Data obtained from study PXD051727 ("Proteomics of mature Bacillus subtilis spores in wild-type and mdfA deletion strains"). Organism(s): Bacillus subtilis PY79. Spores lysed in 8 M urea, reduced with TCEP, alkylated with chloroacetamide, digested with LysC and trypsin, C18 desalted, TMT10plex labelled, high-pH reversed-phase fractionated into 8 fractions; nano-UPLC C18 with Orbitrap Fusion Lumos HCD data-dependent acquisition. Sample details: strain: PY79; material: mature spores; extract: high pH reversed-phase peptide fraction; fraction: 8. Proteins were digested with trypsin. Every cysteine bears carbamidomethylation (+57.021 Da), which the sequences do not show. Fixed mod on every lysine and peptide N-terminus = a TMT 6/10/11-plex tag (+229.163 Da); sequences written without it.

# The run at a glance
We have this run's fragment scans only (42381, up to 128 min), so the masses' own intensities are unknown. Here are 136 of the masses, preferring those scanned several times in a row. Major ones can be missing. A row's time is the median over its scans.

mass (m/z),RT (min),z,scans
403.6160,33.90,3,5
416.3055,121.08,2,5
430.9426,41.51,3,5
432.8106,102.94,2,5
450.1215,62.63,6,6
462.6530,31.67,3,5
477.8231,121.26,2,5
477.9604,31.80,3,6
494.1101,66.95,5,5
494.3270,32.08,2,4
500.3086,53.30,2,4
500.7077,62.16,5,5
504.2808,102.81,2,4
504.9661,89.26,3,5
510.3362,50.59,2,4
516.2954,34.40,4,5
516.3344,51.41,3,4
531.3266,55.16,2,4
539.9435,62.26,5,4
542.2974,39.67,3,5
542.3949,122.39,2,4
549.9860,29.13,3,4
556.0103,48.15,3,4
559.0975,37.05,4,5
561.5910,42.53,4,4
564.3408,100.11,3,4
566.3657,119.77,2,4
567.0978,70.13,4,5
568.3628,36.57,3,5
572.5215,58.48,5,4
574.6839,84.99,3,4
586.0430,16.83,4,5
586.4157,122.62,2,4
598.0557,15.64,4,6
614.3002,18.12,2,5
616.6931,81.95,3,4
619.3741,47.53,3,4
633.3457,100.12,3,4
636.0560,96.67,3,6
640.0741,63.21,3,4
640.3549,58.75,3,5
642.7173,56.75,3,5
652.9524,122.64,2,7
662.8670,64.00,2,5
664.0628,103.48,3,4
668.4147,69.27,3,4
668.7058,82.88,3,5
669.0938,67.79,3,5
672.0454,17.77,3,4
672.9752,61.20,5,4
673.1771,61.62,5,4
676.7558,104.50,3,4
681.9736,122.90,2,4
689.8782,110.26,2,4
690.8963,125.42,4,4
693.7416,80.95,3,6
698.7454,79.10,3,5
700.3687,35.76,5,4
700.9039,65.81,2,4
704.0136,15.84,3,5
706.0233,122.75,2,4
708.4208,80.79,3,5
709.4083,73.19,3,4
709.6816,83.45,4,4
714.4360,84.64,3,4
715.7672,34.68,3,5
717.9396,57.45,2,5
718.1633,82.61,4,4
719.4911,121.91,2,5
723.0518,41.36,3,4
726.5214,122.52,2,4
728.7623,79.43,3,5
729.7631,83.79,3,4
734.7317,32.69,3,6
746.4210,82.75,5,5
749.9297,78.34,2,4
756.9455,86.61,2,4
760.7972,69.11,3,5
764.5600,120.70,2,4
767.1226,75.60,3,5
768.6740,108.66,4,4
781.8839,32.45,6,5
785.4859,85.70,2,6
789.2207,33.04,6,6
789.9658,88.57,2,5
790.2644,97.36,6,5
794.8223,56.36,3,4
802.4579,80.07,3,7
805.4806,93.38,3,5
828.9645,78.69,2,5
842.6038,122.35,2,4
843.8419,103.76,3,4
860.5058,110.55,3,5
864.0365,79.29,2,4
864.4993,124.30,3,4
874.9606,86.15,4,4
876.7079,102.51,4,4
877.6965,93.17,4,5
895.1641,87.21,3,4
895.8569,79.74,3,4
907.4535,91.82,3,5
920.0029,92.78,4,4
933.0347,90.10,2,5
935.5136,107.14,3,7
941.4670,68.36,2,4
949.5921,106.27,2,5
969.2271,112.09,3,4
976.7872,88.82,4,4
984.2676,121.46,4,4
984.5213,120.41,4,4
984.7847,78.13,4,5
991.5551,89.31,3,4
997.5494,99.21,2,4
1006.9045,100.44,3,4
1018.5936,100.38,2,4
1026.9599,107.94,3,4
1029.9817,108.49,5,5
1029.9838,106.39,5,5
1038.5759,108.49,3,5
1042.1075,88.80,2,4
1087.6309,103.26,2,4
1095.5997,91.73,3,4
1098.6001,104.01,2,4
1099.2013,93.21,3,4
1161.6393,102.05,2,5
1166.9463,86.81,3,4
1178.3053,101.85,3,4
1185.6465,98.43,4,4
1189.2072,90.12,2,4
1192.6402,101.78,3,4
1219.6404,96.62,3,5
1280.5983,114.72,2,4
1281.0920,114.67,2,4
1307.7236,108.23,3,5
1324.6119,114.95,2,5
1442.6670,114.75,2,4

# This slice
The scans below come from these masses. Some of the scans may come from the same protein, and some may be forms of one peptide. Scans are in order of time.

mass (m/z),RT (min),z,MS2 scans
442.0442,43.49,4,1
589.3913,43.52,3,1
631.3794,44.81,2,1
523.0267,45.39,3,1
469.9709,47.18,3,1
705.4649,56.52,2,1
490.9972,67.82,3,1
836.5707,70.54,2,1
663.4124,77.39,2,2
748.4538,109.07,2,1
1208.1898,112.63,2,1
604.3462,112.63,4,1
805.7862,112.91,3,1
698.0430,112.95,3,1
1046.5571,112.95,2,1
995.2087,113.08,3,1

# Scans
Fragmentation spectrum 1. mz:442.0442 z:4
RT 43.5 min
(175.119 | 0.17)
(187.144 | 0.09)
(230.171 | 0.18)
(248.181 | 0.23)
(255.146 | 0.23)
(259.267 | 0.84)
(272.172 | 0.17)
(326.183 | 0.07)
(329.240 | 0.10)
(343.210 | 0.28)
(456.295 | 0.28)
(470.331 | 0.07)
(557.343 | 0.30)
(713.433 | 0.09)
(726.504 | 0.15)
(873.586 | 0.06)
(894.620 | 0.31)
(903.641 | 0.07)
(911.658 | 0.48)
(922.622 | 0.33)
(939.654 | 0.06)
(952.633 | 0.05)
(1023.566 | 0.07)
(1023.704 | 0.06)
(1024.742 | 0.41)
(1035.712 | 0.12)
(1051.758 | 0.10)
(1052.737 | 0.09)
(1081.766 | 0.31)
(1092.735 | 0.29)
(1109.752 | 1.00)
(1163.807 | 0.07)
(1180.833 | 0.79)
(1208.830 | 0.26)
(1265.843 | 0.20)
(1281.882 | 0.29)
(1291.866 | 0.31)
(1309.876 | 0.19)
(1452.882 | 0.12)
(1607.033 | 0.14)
Annotation: 175.119 (y1 +R), 272.172 (y2 +P), 343.210 (y3 +A), 456.295 (y4 +L), 557.343 (y5 +T), 713.433 (y7 +GV), 939.654 (b4), 470.331 (b4++), 1052.737 (b5 +I), 1109.752 (b6 +G), 1208.830 (b7 +V), 1309.876 (b8 +T), 255.146 (y2-NH3), 326.183 (y3-NH3), 726.504 (b2-NH3), 922.622 (b4-NH3), 1035.712 (b5-NH3), 1092.735 (b6-NH3), 1291.866 (b8-H2O), 911.658 (a4), 1024.742 (a5), 1081.766 (a6), 1180.833 (a7), 1281.882 (a8), 230.171 (intact tag)
Candidate sequences:
- KRPVIGVTLAPR: very strong
From: Uncharacterized protein YqhO (yqhO, P54513)

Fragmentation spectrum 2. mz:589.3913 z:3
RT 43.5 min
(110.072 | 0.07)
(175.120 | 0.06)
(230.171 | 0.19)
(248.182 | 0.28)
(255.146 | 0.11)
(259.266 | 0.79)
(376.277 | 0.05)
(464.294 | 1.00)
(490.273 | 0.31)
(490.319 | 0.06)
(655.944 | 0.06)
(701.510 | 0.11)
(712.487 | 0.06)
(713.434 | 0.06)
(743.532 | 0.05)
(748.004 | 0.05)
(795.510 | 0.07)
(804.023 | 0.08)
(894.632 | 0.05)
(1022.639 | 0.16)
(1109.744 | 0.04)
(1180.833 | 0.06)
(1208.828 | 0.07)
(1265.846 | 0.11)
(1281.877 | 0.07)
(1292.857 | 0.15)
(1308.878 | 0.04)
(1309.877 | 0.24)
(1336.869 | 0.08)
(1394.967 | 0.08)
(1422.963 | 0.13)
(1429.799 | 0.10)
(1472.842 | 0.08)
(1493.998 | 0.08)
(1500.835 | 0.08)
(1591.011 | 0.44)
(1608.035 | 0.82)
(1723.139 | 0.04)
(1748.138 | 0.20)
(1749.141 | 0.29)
Annotation: 175.120 (y1 +R), 713.434 (y7), 1022.639 (y10 +PVI), 743.532 (b2 +KR), 1208.828 (b7), 1309.877 (b8 +T), 1422.963 (b9 +L), 1493.998 (b10 +A), 255.146 (y2-NH3), 1292.857 (b8-NH3), 1180.833 (a7), 1281.877 (a8), 1394.967 (a9), 230.171 (intact tag)
Candidate sequences:
- KRPVIGVTLAPR as its M+1 isotope: very strong
From: Uncharacterized protein YqhO (yqhO, P54513)

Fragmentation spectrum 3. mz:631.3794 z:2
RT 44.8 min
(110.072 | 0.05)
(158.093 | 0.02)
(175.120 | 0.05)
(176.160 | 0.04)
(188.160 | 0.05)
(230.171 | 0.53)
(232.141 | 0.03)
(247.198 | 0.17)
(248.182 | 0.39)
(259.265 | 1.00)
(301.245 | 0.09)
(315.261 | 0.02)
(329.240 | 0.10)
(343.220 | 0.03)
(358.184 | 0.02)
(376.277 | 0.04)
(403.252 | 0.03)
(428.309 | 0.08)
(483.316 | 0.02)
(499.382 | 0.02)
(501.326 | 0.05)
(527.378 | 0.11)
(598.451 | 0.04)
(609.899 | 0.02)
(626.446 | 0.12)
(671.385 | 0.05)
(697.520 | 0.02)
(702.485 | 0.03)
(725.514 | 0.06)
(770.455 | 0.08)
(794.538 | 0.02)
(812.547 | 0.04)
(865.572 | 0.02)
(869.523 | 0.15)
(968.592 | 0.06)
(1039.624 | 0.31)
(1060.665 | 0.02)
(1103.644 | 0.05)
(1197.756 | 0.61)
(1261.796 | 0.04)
Annotation: 175.120 (y1 +R), 232.141 (y2 +G), 329.240 (b1 +V), 428.309 (b2 +V), 527.378 (b3 +V), 626.446 (b4 +V), 725.514 (b5 +V), 812.547 (b6 +S), 158.093 (y1-NH3), 671.385 (y7-CH4SO), 770.455 (y8-CH4SO), 869.523 (y9-CH4SO), 794.538 (b6-H2O), 865.572 (b7-H2O), 301.245 (a1), 499.382 (a3), 598.451 (a4), 697.520 (a5), 230.171 (intact tag)
Candidate sequences:
- VVVVVSAM[Oxidation]GR: very strong
From: Aspartokinase 1 (dapG, Q04795)

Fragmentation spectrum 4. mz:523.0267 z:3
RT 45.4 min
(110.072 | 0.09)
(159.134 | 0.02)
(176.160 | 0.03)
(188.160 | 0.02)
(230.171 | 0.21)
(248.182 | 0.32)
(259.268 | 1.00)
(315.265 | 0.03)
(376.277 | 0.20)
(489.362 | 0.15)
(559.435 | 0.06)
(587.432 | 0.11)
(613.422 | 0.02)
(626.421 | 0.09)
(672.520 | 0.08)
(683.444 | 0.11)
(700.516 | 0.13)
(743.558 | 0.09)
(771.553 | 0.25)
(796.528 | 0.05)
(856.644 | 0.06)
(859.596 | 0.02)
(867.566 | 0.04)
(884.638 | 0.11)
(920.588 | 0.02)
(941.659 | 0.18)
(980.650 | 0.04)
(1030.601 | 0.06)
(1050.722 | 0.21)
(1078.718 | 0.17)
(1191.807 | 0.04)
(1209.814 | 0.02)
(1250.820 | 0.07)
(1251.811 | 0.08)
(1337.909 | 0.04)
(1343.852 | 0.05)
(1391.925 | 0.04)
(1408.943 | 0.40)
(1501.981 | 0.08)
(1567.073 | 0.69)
Annotation: 376.277 (y1 +K), 489.362 (y2 +I), 626.421 (y3 +H), 683.444 (y4 +G), 796.528 (y5 +L), 867.566 (y6 +A), 980.650 (y7 +L), 587.432 (b1 +K), 700.516 (b2 +L), 771.553 (b3 +A), 884.638 (b4 +L), 941.659 (b5 +G), 1078.718 (b6 +H), 1191.807 (b7 +I), 559.435 (a1), 672.520 (a2), 743.558 (a3), 856.644 (a4), 1050.722 (a6), 1567.073 (parent), 110.072 (H immonium), 230.171 (intact tag)
Candidate sequences:
- KLALGHIK: very strong
From: Aspartokinase 1 (dapG, Q04795)

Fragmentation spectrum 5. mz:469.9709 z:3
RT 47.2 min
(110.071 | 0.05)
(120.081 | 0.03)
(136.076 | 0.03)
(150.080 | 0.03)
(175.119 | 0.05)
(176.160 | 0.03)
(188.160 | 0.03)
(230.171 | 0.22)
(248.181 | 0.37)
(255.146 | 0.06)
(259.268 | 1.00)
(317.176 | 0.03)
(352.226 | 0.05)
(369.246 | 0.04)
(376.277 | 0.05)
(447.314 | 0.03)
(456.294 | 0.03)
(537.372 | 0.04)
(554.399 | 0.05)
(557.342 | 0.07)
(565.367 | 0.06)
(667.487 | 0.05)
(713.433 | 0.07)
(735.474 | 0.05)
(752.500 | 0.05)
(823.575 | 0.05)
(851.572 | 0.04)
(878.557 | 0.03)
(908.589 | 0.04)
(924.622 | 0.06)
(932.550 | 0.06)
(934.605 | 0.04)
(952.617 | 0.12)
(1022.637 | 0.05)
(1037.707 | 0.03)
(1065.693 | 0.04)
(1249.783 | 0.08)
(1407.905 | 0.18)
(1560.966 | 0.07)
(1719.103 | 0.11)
Compared with scan 1, the neutral mass is about 357.26 Da lighter. The peaks in common include scan 1's y1, y4, y5 and y7. Moved by the same mass: scan 1's b6 to 752.500 (b5 here), b7 to 851.572 (b6 here), b8 to 952.617 (b7 here).
Annotation: 175.119 (y1 +R), 456.294 (y4 +LAP), 557.342 (y5 +T), 713.433 (y7 +GV), 1022.637 (y10 +PVI), 752.500 (b5), 851.572 (b6 +V), 952.617 (b7 +T), 1065.693 (b8 +L), 255.146 (y2-NH3), 565.367 (b3-NH3), 735.474 (b5-NH3), 934.605 (b7-H2O), 554.399 (a3), 823.575 (a6), 924.622 (a7), 1037.707 (a8), 1407.905 (parent), 230.171 (intact tag)
Candidate sequences:
- RPVIGVTLAPR: very strong
From: Uncharacterized protein YqhO (yqhO, P54513)

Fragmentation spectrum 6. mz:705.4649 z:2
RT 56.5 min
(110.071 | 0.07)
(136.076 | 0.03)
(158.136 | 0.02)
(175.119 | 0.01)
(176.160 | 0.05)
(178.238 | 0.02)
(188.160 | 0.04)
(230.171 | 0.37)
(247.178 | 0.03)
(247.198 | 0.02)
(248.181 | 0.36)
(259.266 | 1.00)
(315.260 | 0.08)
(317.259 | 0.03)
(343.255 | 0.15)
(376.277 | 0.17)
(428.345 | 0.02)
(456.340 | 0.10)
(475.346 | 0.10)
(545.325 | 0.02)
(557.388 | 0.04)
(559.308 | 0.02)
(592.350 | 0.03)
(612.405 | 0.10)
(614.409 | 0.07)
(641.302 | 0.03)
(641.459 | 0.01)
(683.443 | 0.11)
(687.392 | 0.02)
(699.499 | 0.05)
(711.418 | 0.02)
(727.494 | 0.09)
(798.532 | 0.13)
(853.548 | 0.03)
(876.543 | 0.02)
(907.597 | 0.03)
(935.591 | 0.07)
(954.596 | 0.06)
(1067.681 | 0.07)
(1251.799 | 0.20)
Annotation: 376.277 (y1 +K), 475.346 (y2 +V), 612.405 (y3 +H), 683.443 (y4 +A), 853.548 (y6 +GI), 954.596 (y7 +T), 1067.681 (y8 +I), 343.255 (b1 +L), 456.340 (b2 +I), 557.388 (b3 +T), 614.409 (b4 +G), 727.494 (b5 +I), 798.532 (b6 +A), 935.591 (b7 +H), 315.260 (a1), 428.345 (a2), 699.499 (a5), 907.597 (a7), 110.071 (H immonium), 230.171 (intact tag)
Candidate sequences:
- LITGIAHVK: very strong
From: Aspartokinase 1 (dapG, Q04795)

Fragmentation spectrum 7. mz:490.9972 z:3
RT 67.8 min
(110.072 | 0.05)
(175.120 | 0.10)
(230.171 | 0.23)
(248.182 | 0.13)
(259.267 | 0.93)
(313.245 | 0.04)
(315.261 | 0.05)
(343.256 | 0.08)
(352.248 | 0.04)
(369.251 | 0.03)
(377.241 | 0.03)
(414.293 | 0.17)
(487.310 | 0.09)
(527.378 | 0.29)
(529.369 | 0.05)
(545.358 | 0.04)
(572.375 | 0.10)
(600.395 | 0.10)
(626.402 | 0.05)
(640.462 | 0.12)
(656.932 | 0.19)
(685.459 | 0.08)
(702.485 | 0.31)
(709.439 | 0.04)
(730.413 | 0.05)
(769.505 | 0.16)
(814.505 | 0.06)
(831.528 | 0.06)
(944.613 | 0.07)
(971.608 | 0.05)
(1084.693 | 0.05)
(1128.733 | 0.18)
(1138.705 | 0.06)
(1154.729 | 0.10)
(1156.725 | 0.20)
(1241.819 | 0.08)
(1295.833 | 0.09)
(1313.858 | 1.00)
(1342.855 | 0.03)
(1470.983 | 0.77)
Annotation: 175.120 (y1 +R), 702.485 (y4 +LGK), 831.528 (y5 +E), 944.613 (y6 +I), 1128.733 (y8 +AL), 343.256 (b1 +L), 414.293 (b2 +A), 527.378 (b3 +L), 640.462 (b4 +I), 769.505 (b5 +E), 572.375 (y3-NH3), 685.459 (y4-NH3), 814.505 (y5-NH3), 315.261 (a1), 1470.983 (parent), 230.171 (intact tag)
Candidate sequences:
- LALIELGKR: very strong
From: Uncharacterized protein YqhO (yqhO, P54513)

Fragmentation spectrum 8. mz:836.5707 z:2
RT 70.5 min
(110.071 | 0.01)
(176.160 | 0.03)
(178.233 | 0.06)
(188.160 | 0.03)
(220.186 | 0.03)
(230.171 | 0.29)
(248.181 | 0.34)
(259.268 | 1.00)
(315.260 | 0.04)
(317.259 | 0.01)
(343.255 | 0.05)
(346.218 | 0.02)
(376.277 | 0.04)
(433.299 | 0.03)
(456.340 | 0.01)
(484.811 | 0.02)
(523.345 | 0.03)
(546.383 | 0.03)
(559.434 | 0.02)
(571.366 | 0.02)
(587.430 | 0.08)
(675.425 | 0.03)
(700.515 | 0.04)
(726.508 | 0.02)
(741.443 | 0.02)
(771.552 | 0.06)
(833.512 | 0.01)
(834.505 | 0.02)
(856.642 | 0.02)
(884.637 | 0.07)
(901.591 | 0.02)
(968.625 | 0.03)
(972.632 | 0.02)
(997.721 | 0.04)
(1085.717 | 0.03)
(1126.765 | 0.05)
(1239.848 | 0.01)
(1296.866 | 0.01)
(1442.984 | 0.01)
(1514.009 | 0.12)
Annotation: 376.277 (y1 +K), 433.299 (y2 +G), 546.383 (y3 +L), 675.425 (y4 +E), 901.591 (y6 +LI), 972.632 (y7 +A), 1085.717 (y8 +L), 587.430 (b1 +K), 700.515 (b2 +L), 771.552 (b3 +A), 884.637 (b4 +L), 997.721 (b5 +I), 1126.765 (b6 +E), 1239.848 (b7 +L), 1296.866 (b8 +G), 559.434 (a1), 856.642 (a4), 230.171 (intact tag)
Candidate sequences:
- KLALIELGK: very strong
From: Uncharacterized protein YqhO (yqhO, P54513)

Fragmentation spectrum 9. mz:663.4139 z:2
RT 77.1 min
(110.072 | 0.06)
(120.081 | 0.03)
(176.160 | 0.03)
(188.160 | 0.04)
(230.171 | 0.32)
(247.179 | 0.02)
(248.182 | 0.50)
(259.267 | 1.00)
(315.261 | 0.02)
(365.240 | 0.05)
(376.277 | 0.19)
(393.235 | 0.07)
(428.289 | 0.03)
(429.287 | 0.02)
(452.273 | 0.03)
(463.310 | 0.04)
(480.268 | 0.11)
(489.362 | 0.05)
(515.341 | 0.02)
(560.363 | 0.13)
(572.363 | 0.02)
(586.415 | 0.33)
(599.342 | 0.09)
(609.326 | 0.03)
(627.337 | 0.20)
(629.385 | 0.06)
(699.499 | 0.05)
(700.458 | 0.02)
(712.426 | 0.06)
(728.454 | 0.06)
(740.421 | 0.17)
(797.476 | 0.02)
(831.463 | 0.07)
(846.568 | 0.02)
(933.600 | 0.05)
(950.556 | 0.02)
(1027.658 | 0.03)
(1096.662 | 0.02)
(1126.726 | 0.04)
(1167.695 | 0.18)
Annotation: 376.277 (y1 +K), 489.362 (y2 +L), 586.415 (y3 +P), 699.499 (y4 +L), 846.568 (y5 +F), 933.600 (y6 +S), 393.235 (b1 +Y), 480.268 (b2 +S), 627.337 (b3 +F), 740.421 (b4 +L), 950.556 (b6 +PL), 609.326 (b3-H2O), 365.240 (a1), 452.273 (a2), 599.342 (a3), 712.426 (a4), 120.081 (F immonium), 230.171 (intact tag)
Candidate sequences:
- YSFLPLK: very strong
From: Uncharacterized protein YqhO (yqhO, P54513)

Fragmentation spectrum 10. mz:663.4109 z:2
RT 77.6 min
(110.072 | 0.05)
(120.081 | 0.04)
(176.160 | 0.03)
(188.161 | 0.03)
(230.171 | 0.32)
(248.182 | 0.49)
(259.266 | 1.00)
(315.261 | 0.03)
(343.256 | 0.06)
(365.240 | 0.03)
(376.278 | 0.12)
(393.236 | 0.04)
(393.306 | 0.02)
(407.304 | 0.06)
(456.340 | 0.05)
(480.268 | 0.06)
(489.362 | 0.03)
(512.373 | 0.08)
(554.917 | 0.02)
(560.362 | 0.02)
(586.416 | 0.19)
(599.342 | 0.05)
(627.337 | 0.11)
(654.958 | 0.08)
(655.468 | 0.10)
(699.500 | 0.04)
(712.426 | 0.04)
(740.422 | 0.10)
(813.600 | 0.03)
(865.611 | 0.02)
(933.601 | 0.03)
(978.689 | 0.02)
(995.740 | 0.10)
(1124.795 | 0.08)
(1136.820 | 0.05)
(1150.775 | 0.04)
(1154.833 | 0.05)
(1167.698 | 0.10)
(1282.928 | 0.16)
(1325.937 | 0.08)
The same precursor as scan 9. Recurring here: that scan's b2, b3, b4, y1, y2, y3, y4 and y6.
Annotation: 376.278 (y1 +K), 489.362 (y2 +L), 586.416 (y3 +P), 699.500 (y4 +L), 933.601 (y6 +SF), 393.236 (b1 +Y), 480.268 (b2 +S), 627.337 (b3 +F), 740.422 (b4 +L), 365.240 (a1), 599.342 (a3), 712.426 (a4), 120.081 (F immonium), 230.171 (intact tag)
Candidate sequences:
- YSFLPLK: strong
From: Uncharacterized protein YqhO (yqhO, P54513)

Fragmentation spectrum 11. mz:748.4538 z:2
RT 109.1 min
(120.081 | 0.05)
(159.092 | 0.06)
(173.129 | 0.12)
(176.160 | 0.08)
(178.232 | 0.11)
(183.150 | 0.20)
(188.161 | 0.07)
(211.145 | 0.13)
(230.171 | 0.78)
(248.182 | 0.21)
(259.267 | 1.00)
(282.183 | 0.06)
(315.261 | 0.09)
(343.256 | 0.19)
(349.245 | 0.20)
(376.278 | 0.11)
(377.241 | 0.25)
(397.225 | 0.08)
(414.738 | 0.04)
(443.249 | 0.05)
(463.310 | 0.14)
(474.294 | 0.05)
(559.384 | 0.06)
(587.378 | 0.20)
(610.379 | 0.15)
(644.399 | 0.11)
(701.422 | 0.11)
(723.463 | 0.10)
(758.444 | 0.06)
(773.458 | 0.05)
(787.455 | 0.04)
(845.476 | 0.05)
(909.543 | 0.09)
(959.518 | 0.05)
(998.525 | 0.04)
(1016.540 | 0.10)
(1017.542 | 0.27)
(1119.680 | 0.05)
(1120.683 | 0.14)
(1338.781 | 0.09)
Annotation: 376.278 (y1 +K), 463.310 (y2 +S), 610.379 (y3 +F), 723.463 (y4 +L), 909.543 (y5 +W), 1119.680 (y7 +PI), 377.241 (b1 +F), 474.294 (b2 +P), 587.378 (b3 +I), 773.458 (b4 +W), 349.245 (a1), 559.384 (a3), 397.225 (internal-PIW), 120.081 (F immonium), 159.092 (W immonium), 230.171 (intact tag)
Candidate sequences:
- FPIWLFSK: very strong
From: Uncharacterized protein YqhO (yqhO, P54513)

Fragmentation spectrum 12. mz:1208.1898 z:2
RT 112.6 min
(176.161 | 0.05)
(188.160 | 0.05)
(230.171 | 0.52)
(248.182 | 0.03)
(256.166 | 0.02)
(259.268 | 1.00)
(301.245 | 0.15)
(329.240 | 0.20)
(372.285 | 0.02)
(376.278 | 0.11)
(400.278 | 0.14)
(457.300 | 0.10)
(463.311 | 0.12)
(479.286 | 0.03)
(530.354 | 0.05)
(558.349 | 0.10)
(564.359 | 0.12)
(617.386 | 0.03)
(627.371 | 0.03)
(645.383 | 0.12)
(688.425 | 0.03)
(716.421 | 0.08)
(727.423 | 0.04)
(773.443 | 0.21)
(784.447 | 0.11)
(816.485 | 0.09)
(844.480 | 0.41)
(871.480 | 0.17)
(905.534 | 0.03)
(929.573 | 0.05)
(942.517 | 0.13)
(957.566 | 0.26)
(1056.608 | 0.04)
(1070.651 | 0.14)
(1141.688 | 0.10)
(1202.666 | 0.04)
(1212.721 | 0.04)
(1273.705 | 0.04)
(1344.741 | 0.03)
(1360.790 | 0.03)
Annotation: 376.278 (y1 +K), 463.311 (y2 +S), 564.359 (y3 +T), 727.423 (y4 +Y), 784.447 (y5 +G), 871.480 (y6 +S), 942.517 (y7 +A), 1202.666 (y9 +FI), 1273.705 (y10 +A), 1344.741 (y11 +A), 329.240 (b1 +V), 400.278 (b2 +A), 457.300 (b3 +G), 558.349 (b4 +T), 645.383 (b5 +S), 716.421 (b6 +A), 773.443 (b7 +G), 844.480 (b8 +A), 957.566 (b9 +I), 1070.651 (b10 +I), 1141.688 (b11 +A), 1212.721 (b12 +A), 627.371 (b5-H2O), 301.245 (a1), 372.285 (a2), 530.354 (a4), 617.386 (a5), 688.425 (a6), 816.485 (a8), 929.573 (a9), 256.166 (internal-IAA), 230.171 (intact tag)
Candidate sequences:
- VAGTSAGAIIAAFIASGYTSK as its M+1 isotope: very strong
From: Uncharacterized protein YqhO (yqhO, P54513)

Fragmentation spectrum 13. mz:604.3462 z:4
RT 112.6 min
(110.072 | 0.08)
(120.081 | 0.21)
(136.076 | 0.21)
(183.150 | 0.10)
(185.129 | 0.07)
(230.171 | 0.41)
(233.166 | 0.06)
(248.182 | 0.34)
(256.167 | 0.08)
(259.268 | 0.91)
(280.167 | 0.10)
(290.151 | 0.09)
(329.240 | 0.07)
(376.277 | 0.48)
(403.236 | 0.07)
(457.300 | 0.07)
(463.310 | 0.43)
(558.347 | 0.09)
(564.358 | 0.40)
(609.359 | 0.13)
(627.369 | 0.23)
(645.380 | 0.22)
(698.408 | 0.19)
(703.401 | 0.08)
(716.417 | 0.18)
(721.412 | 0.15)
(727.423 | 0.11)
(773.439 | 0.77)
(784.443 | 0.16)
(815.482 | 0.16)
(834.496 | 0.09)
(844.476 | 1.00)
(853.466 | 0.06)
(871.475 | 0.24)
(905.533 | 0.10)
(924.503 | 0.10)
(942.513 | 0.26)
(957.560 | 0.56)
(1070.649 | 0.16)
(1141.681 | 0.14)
Annotation: 376.277 (y1 +K), 463.310 (y2 +S), 564.358 (y3 +T), 727.423 (y4 +Y), 784.443 (y5 +G), 871.475 (y6 +S), 942.513 (y7 +A), 329.240 (b1 +V), 457.300 (b3 +AG), 558.347 (b4 +T), 645.380 (b5 +S), 716.417 (b6 +A), 773.439 (b7 +G), 844.476 (b8 +A), 957.560 (b9 +I), 1070.649 (b10 +I), 1141.681 (b11 +A), 853.466 (y6-H2O), 924.503 (y7-H2O), 627.369 (b5-H2O), 698.408 (b6-H2O), 185.129 (internal-AI), 256.167 (internal-IAA), 290.151 (internal-AAF), 403.236 (internal-IAAF), 120.081 (F immonium), 136.076 (Y immonium), 230.171 (intact tag)
Candidate sequences:
- VAGTSAGAIIAAFIASGYTSK: very strong
From: Uncharacterized protein YqhO (yqhO, P54513)

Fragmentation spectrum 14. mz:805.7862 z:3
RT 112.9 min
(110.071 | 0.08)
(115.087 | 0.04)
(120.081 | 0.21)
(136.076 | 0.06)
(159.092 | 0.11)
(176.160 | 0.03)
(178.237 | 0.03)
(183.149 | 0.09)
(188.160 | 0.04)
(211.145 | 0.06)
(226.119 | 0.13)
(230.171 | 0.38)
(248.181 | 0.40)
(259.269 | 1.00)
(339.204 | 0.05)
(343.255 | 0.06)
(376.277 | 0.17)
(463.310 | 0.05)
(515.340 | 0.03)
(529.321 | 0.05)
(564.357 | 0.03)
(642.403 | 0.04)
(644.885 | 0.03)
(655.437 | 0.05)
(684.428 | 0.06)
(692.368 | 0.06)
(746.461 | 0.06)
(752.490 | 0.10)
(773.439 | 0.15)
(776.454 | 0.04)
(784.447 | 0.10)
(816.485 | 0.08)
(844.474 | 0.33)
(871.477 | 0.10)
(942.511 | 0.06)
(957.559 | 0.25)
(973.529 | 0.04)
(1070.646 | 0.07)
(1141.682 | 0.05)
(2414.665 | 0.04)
Annotation: 376.277 (y1 +K), 463.310 (y2 +S), 564.357 (y3 +T), 784.447 (y5 +GY), 871.477 (y6 +S), 942.511 (y7 +A), 773.439 (b7), 844.474 (b8 +A), 957.559 (b9 +I), 1070.646 (b10 +I), 1141.682 (b11 +A), 816.485 (a8), 120.081 (F immonium), 136.076 (Y immonium), 230.171 (intact tag)
Candidate sequences:
- VAGTSAGAIIAAFIASGYTSK as its M+1 isotope: strong
From: Uncharacterized protein YqhO (yqhO, P54513)

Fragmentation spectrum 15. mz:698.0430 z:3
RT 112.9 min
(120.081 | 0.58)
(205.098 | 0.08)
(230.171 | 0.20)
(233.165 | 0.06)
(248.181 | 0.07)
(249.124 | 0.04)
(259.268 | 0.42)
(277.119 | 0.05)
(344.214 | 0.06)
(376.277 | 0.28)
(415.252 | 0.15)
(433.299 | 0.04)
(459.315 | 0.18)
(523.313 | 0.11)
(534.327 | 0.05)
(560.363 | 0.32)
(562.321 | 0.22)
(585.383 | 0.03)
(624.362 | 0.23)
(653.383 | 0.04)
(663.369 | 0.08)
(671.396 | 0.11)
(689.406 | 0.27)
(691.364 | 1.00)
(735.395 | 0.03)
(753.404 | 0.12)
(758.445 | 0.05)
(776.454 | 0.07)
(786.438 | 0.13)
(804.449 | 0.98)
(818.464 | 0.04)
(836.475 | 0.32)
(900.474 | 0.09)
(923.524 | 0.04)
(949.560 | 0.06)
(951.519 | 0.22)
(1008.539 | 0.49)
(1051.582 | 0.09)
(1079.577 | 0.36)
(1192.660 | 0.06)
Annotation: 376.277 (y1 +K), 523.313 (y2 +M[Oxidation]), 624.362 (y3 +T), 753.404 (y4 +E), 900.474 (y5 +F), 344.214 (b1 +N), 415.252 (b2 +A), 562.321 (b3 +F), 691.364 (b4 +E), 804.449 (b5 +L), 951.519 (b6 +F), 1008.539 (b7 +G), 1079.577 (b8 +A), 1192.660 (b9 +L), 459.315 (y2-CH4SO), 560.363 (y3-CH4SO), 689.406 (y4-CH4SO), 735.395 (y4-H2O), 836.475 (y5-CH4SO), 949.560 (y6-CH4SO), 786.438 (b5-H2O), 534.327 (a3), 663.369 (a4), 776.454 (a5), 923.524 (a6), 1051.582 (a8), 205.098 (internal-FG), 249.124 (internal-FE-CO), 277.119 (internal-FE), 120.081 (F immonium), 230.171 (intact tag)
Candidate sequences:
- NAFELFGALFETM[Oxidation]K: very strong
From: Uncharacterized protein YqhO (yqhO, P54513)

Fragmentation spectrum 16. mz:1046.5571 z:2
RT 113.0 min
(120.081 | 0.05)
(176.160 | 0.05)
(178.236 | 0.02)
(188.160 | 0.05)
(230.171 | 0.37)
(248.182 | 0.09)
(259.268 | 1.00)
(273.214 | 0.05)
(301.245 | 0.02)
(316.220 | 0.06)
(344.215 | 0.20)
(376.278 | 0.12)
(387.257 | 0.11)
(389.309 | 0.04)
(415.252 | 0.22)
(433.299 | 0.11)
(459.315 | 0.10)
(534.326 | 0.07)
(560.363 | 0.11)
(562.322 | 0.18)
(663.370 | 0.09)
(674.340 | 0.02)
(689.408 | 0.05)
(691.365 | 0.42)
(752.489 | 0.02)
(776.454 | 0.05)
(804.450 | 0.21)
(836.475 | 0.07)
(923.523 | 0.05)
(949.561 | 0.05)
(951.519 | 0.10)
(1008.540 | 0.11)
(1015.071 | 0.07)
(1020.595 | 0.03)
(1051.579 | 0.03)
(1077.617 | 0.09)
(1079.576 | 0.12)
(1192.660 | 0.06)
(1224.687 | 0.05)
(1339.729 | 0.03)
Same neutral mass as scan 15, at another charge and at about the same time. Recurring here: scan 15's b3, b4, b5, b6, b7, b8, b9 and y1.
Annotation: 376.278 (y1 +K), 344.215 (b1 +N), 415.252 (b2 +A), 562.322 (b3 +F), 691.365 (b4 +E), 804.450 (b5 +L), 951.519 (b6 +F), 1008.540 (b7 +G), 1079.576 (b8 +A), 1192.660 (b9 +L), 1339.729 (b10 +F), 459.315 (y2-CH4SO), 560.363 (y3-CH4SO), 689.408 (y4-CH4SO), 836.475 (y5-CH4SO), 949.561 (y6-CH4SO), 1020.595 (y7-CH4SO), 1077.617 (y8-CH4SO), 1224.687 (y9-CH4SO), 674.340 (b4-NH3), 316.220 (a1), 387.257 (a2), 534.326 (a3), 663.370 (a4), 776.454 (a5), 923.523 (a6), 1051.579 (a8), 120.081 (F immonium), 230.171 (intact tag)
Candidate sequences:
- NAFELFGALFETM[Oxidation]K: strong
From: Uncharacterized protein YqhO (yqhO, P54513)

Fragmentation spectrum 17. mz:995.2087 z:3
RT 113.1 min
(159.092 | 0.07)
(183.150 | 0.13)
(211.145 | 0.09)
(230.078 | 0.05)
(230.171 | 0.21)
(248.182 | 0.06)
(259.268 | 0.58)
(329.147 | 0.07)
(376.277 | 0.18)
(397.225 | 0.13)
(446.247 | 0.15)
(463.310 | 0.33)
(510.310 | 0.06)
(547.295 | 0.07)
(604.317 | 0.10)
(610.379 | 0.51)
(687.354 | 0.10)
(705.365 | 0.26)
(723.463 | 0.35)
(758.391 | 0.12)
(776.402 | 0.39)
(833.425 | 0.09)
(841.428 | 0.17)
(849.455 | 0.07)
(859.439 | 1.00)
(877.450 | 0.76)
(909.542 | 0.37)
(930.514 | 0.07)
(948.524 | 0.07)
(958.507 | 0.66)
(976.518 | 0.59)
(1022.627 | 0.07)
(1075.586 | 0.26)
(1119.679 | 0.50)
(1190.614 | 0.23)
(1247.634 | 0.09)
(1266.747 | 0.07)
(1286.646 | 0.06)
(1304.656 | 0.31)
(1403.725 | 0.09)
Compared with scan 11, this peptide measures about 1487.71 Da heavier. Recurring here: that scan's y1, y2, y3, y4, y5 and y7.
Annotation: 376.277 (y1 +K), 463.310 (y2 +S), 610.379 (y3 +F), 723.463 (y4 +L), 909.542 (y5 +W), 1022.627 (y6 +I), 1119.679 (y7 +P), 1266.747 (y8 +F), 446.247 (b2 +TD), 547.295 (b3 +T), 604.317 (b4 +G), 705.365 (b5 +T), 776.402 (b6 +A), 877.450 (b7 +T), 976.518 (b8 +V), 1075.586 (b9 +V), 1190.614 (b10 +D), 1247.634 (b11 +G), 1304.656 (b12 +G), 1403.725 (b13 +V), 687.354 (b5-H2O), 758.391 (b6-H2O), 859.439 (b7-H2O), 958.507 (b8-H2O), 1286.646 (b12-H2O), 849.455 (a7), 948.524 (a8), 183.150 (internal-PI-CO), 211.145 (internal-PI), 230.078 (internal-DGG), 329.147 (internal-VDGG), 397.225 (internal-PIW), 510.310 (internal-PIWL), 159.092 (W immonium), 230.171 (intact tag)
Candidate sequences:
- TDTGTATVVDGGVLSNFPIWLFSK: very strong
From: Uncharacterized protein YqhO (yqhO, P54513)

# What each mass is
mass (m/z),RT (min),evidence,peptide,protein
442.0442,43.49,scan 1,KRPVIGVTLAPR,yqhO
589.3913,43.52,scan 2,KRPVIGVTLAPR as its M+1 isotope,yqhO
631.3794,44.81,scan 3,VVVVVSAM[Oxidation]GR,dapG
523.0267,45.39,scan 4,KLALGHIK,dapG
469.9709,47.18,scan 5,RPVIGVTLAPR,yqhO
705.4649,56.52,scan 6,LITGIAHVK,dapG
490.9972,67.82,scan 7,LALIELGKR,yqhO
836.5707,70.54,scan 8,KLALIELGK,yqhO
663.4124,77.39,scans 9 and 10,YSFLPLK,yqhO
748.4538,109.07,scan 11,FPIWLFSK,yqhO
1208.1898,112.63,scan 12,VAGTSAGAIIAAFIASGYTSK as its M+1 isotope,yqhO
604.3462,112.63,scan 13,VAGTSAGAIIAAFIASGYTSK,yqhO
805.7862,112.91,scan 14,VAGTSAGAIIAAFIASGYTSK as its M+1 isotope,yqhO
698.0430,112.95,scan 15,NAFELFGALFETM[Oxidation]K,yqhO
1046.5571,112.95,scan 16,NAFELFGALFETM[Oxidation]K,yqhO
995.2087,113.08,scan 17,TDTGTATVVDGGVLSNFPIWLFSK,yqhO

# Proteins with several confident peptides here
- Scans 1, 2, 5, 7, 8, 9, 10, 11, 12, 13, 14, 15, 16 and 17: 9 peptides of Uncharacterized protein YqhO (yqhO, P54513). These scans cover residues 34-54, 73-79, 174-197, 200-211, 222-235 and 271-280 of its 291 residues.
- Scans 3, 4 and 6: 3 peptides of Aspartokinase 1 (dapG, Q04795). These scans cover residues 20-27, 36-45 and 261-269 of its 404 residues.